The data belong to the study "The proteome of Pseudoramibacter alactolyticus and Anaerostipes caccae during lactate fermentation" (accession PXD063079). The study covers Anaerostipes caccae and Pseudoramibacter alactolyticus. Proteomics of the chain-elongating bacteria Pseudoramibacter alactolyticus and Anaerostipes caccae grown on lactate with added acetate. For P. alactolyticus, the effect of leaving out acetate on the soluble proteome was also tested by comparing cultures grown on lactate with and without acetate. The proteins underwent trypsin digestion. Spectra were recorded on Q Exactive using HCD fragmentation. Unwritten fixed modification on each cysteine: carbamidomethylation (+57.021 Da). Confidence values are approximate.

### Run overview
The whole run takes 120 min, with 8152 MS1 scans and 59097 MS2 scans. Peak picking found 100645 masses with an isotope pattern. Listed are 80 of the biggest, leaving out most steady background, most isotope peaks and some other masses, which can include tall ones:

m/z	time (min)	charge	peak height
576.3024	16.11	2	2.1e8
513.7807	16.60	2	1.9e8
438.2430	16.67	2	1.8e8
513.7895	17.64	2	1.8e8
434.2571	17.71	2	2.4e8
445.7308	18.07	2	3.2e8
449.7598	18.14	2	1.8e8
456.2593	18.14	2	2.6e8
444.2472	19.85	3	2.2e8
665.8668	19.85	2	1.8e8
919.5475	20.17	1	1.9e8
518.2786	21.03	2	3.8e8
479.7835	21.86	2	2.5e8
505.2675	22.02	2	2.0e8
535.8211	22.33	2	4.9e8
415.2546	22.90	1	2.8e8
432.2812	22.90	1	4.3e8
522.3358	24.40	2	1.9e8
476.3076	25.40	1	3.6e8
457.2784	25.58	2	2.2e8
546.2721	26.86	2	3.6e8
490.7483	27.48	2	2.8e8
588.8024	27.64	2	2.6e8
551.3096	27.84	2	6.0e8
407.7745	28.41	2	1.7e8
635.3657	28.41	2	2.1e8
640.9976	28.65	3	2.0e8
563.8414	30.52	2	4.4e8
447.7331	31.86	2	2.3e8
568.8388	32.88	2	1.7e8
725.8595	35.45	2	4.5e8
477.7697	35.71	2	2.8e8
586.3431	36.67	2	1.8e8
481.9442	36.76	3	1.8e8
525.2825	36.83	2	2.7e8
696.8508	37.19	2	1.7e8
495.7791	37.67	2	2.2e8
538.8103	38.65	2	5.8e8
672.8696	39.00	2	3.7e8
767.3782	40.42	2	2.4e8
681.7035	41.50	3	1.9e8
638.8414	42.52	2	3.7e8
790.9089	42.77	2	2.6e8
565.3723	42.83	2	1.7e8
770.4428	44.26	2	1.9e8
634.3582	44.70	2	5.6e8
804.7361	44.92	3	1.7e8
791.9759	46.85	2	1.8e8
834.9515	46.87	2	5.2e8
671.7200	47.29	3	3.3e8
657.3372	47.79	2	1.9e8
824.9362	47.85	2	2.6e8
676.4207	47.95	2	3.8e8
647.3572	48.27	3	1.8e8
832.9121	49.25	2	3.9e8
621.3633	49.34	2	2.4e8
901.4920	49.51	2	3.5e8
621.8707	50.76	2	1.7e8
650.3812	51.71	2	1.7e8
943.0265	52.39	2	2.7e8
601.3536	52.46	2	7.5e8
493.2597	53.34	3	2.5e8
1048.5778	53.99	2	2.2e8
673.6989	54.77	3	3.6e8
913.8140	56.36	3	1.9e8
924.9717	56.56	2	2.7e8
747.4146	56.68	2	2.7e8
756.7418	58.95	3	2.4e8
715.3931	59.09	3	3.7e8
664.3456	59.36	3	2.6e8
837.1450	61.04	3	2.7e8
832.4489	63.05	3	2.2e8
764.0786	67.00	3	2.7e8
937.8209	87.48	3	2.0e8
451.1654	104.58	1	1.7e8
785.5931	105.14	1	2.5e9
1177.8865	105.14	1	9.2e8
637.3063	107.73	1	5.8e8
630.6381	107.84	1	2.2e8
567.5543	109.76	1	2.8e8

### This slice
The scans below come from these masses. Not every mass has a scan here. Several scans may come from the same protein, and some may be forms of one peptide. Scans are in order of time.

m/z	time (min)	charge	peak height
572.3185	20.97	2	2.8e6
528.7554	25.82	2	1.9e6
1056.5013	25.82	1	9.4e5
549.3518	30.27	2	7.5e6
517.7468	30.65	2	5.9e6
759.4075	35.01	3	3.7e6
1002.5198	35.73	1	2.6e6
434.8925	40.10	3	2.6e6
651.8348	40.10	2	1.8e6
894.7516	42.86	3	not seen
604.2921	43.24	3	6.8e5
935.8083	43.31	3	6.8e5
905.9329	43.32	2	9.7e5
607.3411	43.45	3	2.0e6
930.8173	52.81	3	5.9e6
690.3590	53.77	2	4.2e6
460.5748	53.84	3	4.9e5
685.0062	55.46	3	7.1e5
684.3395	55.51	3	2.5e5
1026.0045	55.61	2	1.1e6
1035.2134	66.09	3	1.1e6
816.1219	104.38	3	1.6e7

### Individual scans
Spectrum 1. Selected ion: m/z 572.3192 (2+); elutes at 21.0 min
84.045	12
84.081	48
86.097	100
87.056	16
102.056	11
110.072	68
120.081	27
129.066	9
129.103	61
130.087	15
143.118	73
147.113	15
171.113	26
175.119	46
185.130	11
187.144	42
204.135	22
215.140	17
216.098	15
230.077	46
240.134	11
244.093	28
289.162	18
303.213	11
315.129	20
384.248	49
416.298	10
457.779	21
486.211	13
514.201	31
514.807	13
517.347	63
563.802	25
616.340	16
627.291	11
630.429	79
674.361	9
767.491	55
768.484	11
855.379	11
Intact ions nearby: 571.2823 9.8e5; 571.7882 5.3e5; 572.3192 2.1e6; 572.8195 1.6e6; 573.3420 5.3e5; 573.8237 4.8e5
Sequences that fit:
- DNFHITLKR	99%
Source protein: Glycerol-3-phosphate dehydrogenase (HMP0721_1682, E6MHX7, Pseudoramibacter alactolyticus)
Peaks accounted for:
  84.081 imm. K-NH3
  86.097 imm. L/I
  87.056 imm. N
  110.072 imm. H
  120.081 imm. F
  175.119 y1
  187.144 int. IT-CO
  215.140 int. IT
  230.077 b2
  303.213 y2
  384.248 y6++
  416.298 y3
  457.779 y7++
  486.211 a4
  514.201 b4
  514.807 y8++
  517.347 y4
  563.802 precursor-NH3++
  627.291 b5
  630.429 y5
  767.491 y6

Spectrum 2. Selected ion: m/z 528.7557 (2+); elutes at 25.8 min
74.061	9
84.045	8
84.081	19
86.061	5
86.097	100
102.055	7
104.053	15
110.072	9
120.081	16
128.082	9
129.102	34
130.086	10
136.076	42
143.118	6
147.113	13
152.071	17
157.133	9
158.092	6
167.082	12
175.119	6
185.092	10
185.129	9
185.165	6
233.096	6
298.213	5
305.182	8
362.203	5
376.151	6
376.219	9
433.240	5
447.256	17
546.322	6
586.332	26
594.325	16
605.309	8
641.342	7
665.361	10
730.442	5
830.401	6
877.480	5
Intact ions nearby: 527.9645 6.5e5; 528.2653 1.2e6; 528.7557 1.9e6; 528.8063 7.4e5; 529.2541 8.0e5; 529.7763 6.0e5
Sequences that fit:
- (-17.03)-QTYAFASGTK	90%
Source protein: Butyryl-CoA:acetate CoA-transferase (HMP0721_2252, E6MJR7, Pseudoramibacter alactolyticus)
Peaks accounted for:
  74.061 imm. T
  84.045 a1
  84.081 imm. K-NH3
  120.081 imm. F
  129.102 y1-H2O
  130.086 y1-NH3
  136.076 imm. Y
  147.113 y1
  185.092 a2
  305.182 y3
  376.151 b3

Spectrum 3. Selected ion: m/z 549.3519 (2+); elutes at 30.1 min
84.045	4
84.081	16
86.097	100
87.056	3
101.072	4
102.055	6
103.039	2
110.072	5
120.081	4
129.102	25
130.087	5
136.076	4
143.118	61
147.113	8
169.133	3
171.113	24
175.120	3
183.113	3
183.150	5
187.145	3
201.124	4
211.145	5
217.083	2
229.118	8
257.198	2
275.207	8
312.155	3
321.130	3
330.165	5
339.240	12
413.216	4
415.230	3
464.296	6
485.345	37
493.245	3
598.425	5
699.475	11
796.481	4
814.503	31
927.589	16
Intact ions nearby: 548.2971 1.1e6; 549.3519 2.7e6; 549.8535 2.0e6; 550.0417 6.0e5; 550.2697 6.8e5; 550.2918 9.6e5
Sequences that fit:
- GIIDTIPLKK	99%
Source protein: 3-oxoacyl-[acyl-carrier-protein] reductase (fabG, B0MI41, Anaerostipes caccae)
Peaks accounted for:
  84.081 imm. K-NH3
  86.097 imm. L/I
  129.102 y1-H2O
  130.087 y1-NH3
  143.118 a2
  147.113 y1
  171.113 b2
  183.150 int. IP-CO
  201.124 int. ID-CO
  211.145 int. IP
  217.083 int. DT
  229.118 int. ID
  257.198 y2-H2O
  275.207 y2
  312.155 int. IDT-H2O
  330.165 int. IDT
  339.240 int. PLK
  464.296 y8++
  485.345 y4
  598.425 y5
  699.475 y6
  814.503 y7
  927.589 y8

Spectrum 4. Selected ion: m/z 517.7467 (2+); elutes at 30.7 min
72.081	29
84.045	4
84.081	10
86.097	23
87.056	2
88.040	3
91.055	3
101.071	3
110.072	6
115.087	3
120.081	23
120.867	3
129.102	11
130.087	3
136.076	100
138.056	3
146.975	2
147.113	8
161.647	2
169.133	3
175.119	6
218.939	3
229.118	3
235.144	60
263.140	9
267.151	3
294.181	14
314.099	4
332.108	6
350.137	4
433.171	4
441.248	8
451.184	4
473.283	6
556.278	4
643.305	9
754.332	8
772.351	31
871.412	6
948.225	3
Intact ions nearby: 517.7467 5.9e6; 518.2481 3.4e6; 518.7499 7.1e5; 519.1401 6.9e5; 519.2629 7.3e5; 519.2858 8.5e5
Sequences that fit:
- YVESDFFK	99%
Source protein: Phosphohexomutase (manA, B0MJ17, Anaerostipes caccae)
Peaks accounted for:
  72.081 imm. V
  84.045 imm. E-H2O
  84.081 imm. K-NH3
  88.040 imm. D
  120.081 imm. F
  129.102 y1-H2O
  130.087 y1-NH3
  136.076 imm. Y
  147.113 y1
  229.118 int. VE
  235.144 a2
  263.140 b2
  294.181 y2
  314.099 int. ESD-H2O
  332.108 int. ESD
  350.137 int. SDF
  441.248 y3
  556.278 y4
  643.305 y5
  754.332 y6-H2O
  772.351 y6
  871.412 y7

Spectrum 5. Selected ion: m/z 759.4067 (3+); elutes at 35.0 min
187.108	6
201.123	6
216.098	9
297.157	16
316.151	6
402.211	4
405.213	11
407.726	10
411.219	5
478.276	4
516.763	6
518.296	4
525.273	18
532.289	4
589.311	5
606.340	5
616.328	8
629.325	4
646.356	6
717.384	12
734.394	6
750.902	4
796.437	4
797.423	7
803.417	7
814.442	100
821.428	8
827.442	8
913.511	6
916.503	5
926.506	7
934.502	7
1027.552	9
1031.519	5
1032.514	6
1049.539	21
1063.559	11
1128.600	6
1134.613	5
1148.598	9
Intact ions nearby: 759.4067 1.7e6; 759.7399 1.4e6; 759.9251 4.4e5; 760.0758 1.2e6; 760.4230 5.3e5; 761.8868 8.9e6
Sequences that fit:
- QLHVQQSIDVTNVPAQISGNK	99%
Source protein: Phosphohexomutase (manA, B0MJ17, Anaerostipes caccae)
Peaks accounted for:
  201.123 int. SI
  216.098 int. QS
  297.157 int. PAQ
  316.151 int. SID
  402.211 b7-H2O++
  405.213 y4
  407.726 y8++
  411.219 b7++
  478.276 b4
  516.763 b9-NH3++
  518.296 y5
  525.273 b9++
  589.311 b5-NH3
  606.340 b5
  616.328 b11-H2O++
  629.325 y6-NH3
  646.356 y6
  717.384 y7
  734.394 b6
  796.437 y8-H2O
  797.423 y8-NH3
  803.417 b7-H2O
  814.442 y8
  821.428 b7
  827.442 y16-NH3++
  913.511 y9
  916.503 b8-H2O
  934.502 b8
  1027.552 y10
  1031.519 b9-H2O
  1032.514 b9-NH3
  1049.539 b9
  1128.600 y11
  1148.598 b10

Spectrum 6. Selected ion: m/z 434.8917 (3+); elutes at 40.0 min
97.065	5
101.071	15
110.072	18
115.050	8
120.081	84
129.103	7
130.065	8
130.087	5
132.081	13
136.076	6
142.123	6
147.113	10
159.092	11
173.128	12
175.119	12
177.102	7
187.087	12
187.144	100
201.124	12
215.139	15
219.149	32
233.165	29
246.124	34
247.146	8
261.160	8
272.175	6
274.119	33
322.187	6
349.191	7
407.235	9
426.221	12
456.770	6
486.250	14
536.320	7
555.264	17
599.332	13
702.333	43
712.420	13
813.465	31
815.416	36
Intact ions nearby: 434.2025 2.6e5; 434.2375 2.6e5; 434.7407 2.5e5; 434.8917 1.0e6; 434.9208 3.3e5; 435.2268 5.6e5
Sequences that fit:
- TLSWLFENHR	99%
Source protein: Phosphohexomutase (manA, B0MJ17, Anaerostipes caccae)
Peaks accounted for:
  110.072 imm. H
  120.081 imm. F
  159.092 imm. W
  173.128 int. LS-CO
  175.119 y1
  187.144 a2
  201.124 int. LS
  215.139 b2
  233.165 int. LF-CO
  246.124 int. SW-CO
  261.160 int. LF
  274.119 int. SW
  426.221 y3
  555.264 y4
  702.333 y5
  815.416 y6

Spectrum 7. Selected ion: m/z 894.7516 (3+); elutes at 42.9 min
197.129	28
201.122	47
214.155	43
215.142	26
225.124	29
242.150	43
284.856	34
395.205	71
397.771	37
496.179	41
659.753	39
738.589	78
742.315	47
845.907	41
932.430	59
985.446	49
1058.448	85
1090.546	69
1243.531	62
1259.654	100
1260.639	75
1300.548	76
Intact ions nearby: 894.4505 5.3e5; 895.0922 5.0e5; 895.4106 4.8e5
Sequences that fit:
- SGHIINMSSVSGVIGNAGQMNYCASK	60%
- something unlisted	40%
Source protein: 3-oxoacyl-[acyl-carrier-protein] reductase (fabG, B0MI41, Anaerostipes caccae), if the peptide is right
Peaks accounted for:
  395.205 b4
  742.315 y6
  1058.448 y9
  1243.531 y11
  1300.548 y12

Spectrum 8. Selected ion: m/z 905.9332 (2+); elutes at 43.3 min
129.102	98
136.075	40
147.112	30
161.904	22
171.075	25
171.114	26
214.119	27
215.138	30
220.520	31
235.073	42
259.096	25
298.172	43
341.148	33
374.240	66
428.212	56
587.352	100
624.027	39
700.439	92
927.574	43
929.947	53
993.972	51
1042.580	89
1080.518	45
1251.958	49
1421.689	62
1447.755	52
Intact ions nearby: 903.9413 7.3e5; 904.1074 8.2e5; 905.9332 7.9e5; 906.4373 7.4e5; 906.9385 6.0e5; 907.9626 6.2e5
Sequences that fit:
- M(+15.99)SEEEFDQVINVNLK	99%
Source protein: 3-oxoacyl-[acyl-carrier-protein] reductase (fabG, B0MI41, Anaerostipes caccae)
Peaks accounted for:
  129.102 y1-H2O
  147.112 y1
  171.075 b2-CH4SO
  214.119 int. NV
  235.073 b2
  374.240 y3
  587.352 y5
  700.439 y6
  927.574 y8
  1042.580 y9
  1447.755 y12

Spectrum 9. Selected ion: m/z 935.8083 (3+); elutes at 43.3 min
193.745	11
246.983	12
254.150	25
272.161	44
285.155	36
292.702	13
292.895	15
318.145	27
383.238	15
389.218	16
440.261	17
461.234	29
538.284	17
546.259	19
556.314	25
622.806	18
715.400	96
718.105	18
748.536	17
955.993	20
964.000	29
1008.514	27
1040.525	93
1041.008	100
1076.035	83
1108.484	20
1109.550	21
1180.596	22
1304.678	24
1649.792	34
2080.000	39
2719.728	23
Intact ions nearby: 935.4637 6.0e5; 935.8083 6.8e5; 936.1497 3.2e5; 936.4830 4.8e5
Sequences that fit:
- GITVNAVAPGYIDTEM(+15.99)TEVLPEDVKK	90%
Source protein: 3-oxoacyl-[acyl-carrier-protein] reductase (fabG, B0MI41, Anaerostipes caccae)
Peaks accounted for:
  254.150 b3-H2O
  272.161 b3
  285.155 int. VNA
  318.145 int. PGY
  546.259 int. PGYID
  556.314 b6
  715.400 y6
  1008.514 y18-CH4SO++
  1040.525 y18++
  1076.035 y19++
  1304.678 y11
  1649.792 y14
  2080.000 y18

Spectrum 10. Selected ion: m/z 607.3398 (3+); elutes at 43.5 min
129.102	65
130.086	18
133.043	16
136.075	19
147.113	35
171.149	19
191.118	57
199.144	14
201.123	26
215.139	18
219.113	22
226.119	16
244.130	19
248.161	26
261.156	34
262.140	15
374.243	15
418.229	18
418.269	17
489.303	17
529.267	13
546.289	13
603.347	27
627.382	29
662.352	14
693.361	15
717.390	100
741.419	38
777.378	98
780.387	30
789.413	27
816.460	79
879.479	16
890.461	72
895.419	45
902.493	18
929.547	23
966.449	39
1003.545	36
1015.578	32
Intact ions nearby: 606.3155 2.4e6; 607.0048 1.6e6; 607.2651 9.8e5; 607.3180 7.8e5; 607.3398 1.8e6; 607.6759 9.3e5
Sequences that fit:
- KEFGSIDILVNNAGITK at M+1	99%
Source protein: 3-oxoacyl-[acyl-carrier-protein] reductase (fabG, B0MI41, Anaerostipes caccae)
Peaks accounted for:
  129.102 y1-H2O
  130.086 y1-NH3
  147.113 y1
  201.123 y4-NH3++
  215.139 int. IT
  248.161 y2
  418.269 y4
  489.303 y5
  603.347 y6
  662.352 b6
  717.390 y7
  777.378 b7
  816.460 y8
  890.461 b8
  929.547 y9
  1003.545 b9

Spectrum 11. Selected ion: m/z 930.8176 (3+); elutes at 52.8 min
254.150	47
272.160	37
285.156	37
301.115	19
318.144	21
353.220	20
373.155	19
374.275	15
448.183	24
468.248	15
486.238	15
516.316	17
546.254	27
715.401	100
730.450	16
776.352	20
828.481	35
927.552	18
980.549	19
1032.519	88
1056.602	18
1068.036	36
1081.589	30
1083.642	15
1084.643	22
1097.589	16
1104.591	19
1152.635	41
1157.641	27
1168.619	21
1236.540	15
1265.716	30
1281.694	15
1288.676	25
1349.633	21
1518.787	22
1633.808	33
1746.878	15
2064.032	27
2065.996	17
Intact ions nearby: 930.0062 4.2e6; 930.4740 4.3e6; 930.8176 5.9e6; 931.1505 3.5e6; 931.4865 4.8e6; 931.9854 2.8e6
Sequences that fit:
- GITVNAVAPGYIDTEMTEVLPEDVKK at M+1	95%
Source protein: 3-oxoacyl-[acyl-carrier-protein] reductase (fabG, B0MI41, Anaerostipes caccae)
Peaks accounted for:
  254.150 b3-H2O
  272.160 b3
  285.156 int. VNA
  318.144 int. PGY
  353.220 b4-H2O
  374.275 y3
  468.248 b5-NH3
  546.254 int. PGYID
  715.401 y6
  828.481 y7
  927.552 y8
  1032.519 y18++
  1056.602 y9
  1068.036 y19++
  1157.641 y10
  1288.676 y11
  1518.787 y13
  1633.808 y14
  1746.878 y15
  2064.032 y18

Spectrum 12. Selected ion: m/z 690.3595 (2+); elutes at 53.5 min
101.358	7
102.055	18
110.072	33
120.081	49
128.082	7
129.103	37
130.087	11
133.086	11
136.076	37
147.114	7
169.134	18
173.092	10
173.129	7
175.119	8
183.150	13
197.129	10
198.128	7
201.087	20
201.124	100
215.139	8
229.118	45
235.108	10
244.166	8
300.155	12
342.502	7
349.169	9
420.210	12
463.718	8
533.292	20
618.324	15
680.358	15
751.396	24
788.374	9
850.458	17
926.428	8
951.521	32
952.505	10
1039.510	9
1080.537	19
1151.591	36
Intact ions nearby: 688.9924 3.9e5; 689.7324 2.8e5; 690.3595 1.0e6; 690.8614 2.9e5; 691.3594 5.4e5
Sequences that fit:
- DIAETVAFLASDK	99%
Source protein: 3-oxoacyl-[acyl-carrier-protein] reductase (fabG, B0MI41, Anaerostipes caccae)
Peaks accounted for:
  102.055 imm. E
  120.081 imm. F
  129.103 y1-H2O
  130.087 y1-NH3
  147.114 y1
  173.092 int. AE-CO
  201.087 int. AE
  201.124 a2
  229.118 b2
  300.155 b3
  349.169 y3
  420.210 y4
  533.292 y5
  680.358 y6
  751.396 y7
  850.458 y8
  951.521 y9
  1080.537 y10
  1151.591 y11

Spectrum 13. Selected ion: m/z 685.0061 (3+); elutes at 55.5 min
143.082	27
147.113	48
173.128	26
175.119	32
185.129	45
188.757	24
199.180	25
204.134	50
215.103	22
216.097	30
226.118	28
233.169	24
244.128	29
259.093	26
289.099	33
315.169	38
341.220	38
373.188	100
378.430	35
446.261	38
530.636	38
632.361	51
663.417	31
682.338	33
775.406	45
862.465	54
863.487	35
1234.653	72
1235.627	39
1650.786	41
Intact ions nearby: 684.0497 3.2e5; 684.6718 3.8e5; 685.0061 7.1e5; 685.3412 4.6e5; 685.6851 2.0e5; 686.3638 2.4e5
Sequences that fit:
- NTVENCVPFQMVSVIEGK at M+2	90%
Source protein: Phosphohexomutase (manA, B0MJ17, Anaerostipes caccae)
Peaks accounted for:
  147.113 y1
  204.134 y2
  216.097 b2
  315.169 b3
  373.188 int. PFQ
  446.261 y4
  632.361 y6
  862.465 y8
  1234.653 y11

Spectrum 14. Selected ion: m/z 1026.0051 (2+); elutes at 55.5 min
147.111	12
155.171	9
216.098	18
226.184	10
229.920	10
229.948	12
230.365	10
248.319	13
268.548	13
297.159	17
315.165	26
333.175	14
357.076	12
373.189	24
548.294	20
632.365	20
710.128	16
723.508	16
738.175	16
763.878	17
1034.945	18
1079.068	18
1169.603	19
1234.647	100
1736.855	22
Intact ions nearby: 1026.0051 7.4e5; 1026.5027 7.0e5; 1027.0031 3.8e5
Sequences that fit:
- NTVENCVPFQMVSVIEGK	90%
Source protein: Phosphohexomutase (manA, B0MJ17, Anaerostipes caccae)
Peaks accounted for:
  147.111 y1
  216.098 b2
  297.159 b3-H2O
  315.165 b3
  333.175 y3
  373.189 int. PFQ
  632.365 y6
  1234.647 y11
  1736.855 y15

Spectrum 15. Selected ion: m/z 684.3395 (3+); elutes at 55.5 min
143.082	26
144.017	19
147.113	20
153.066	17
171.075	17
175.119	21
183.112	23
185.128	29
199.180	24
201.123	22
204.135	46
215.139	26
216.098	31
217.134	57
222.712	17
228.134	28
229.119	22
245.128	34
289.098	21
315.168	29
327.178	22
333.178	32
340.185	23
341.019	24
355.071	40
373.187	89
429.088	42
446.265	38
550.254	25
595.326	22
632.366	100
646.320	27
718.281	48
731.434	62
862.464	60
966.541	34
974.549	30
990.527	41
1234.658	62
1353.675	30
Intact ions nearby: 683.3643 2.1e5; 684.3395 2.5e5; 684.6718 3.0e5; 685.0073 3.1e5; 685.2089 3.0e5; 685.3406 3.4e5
The same neutral mass as scan 14, in a different charge state and at about the same time. The peaks in common include scan 14's b2, b3, y1, y3, y6 and y11.
Sequences that fit:
- NTVENCVPFQMVSVIEGK	99%
Source protein: Phosphohexomutase (manA, B0MJ17, Anaerostipes caccae)
Peaks accounted for:
  147.113 y1
  183.112 int. TV-H2O
  201.123 int. TV
  204.135 y2
  216.098 b2
  217.134 int. PF-CO
  229.119 int. VE
  245.128 int. PF
  315.168 b3
  333.178 y3
  373.187 int. PFQ
  446.265 y4
  632.366 y6
  646.320 y17+++
  718.281 b6
  731.434 y7
  862.464 y8
  990.527 y9
  1234.658 y11

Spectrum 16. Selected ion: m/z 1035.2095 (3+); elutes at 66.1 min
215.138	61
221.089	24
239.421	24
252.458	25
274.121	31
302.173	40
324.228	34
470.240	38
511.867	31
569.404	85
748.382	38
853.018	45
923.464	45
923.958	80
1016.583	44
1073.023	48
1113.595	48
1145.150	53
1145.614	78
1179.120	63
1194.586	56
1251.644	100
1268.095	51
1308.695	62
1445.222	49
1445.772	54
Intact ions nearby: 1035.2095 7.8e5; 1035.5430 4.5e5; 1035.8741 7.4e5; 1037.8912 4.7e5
Sequences that fit:
- TLSWLFENHRELFGN(+0.98)IEGNEFPLLVK	35%
- TLSWLFEN(+0.98)HRELFGNIEGNEFPLLVK	30%
- TLSWLFENHRELFGNIEGNEFPLLVK at M+1	25%
Source protein: Phosphohexomutase (manA, B0MJ17, Anaerostipes caccae)
Peaks accounted for, taking the likeliest candidate:
  215.138 b2
  274.121 int. SW
  302.173 b3
  324.228 int. PLL
  470.240 b4-H2O
  569.404 y5
  923.464 b15++
  923.958 b15++ 13C
  1016.583 y9
  1073.023 b18++
  1145.614 y10
  1194.586 b20++
  1268.095 b21++
  1308.695 y22++
  1445.222 y24++

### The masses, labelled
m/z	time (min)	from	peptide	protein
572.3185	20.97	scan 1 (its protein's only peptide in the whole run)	DNFHITLKR	Glycerol-3-phosphate dehydrogenase (E6MHX7) (rests on one peptide)
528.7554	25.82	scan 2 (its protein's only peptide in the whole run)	(-17.03)-QTYAFASGTK	Butyryl-CoA:acetate CoA-transferase (E6MJR7) (rests on one peptide)
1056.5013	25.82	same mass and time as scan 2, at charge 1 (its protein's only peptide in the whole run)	(-17.03)-QTYAFASGTK	Butyryl-CoA:acetate CoA-transferase (E6MJR7) (rests on one peptide)
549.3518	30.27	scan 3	GIIDTIPLKK	fabG
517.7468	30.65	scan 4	YVESDFFK	manA
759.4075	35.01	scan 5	QLHVQQSIDVTNVPAQISGNK	manA
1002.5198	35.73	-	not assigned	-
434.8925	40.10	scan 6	TLSWLFENHR	manA
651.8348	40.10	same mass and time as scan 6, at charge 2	TLSWLFENHR	manA
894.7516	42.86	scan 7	SGHIINMSSVSGVIGNAGQMNYCASK (uncertain)	fabG, if the peptide is right
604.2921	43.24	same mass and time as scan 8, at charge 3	M(+15.99)SEEEFDQVINVNLK	fabG
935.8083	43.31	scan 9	GITVNAVAPGYIDTEM(+15.99)TEVLPEDVKK	fabG
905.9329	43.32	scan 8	M(+15.99)SEEEFDQVINVNLK	fabG
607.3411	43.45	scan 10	KEFGSIDILVNNAGITK at M+1	fabG
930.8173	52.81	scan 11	GITVNAVAPGYIDTEMTEVLPEDVKK at M+1	fabG
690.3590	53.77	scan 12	DIAETVAFLASDK	fabG
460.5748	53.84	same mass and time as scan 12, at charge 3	DIAETVAFLASDK	fabG
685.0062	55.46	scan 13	NTVENCVPFQMVSVIEGK at M+2	manA
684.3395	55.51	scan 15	NTVENCVPFQMVSVIEGK	manA
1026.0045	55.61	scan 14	NTVENCVPFQMVSVIEGK	manA
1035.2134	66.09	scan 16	TLSWLFENHRELFGN(+0.98)IEGNEFPLLVK (uncertain)	manA
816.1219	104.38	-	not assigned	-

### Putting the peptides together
- Scans 3, 8, 9, 10, 11 and 12: 5 peptides of 3-oxoacyl-[acyl-carrier-protein] reductase (fabG, B0MI41, Anaerostipes caccae). These scans cover residues 78-94, 101-115, 176-211 and 217-229 of its 246 residues. Scan 7 may belong here too.
- Scans 4, 5, 6, 13, 14, 15 and 16: 5 peptides of Phosphohexomutase (manA, B0MJ17, Anaerostipes caccae). These scans cover residues 59-84, 206-226, 241-248 and 258-275 of its 311 residues.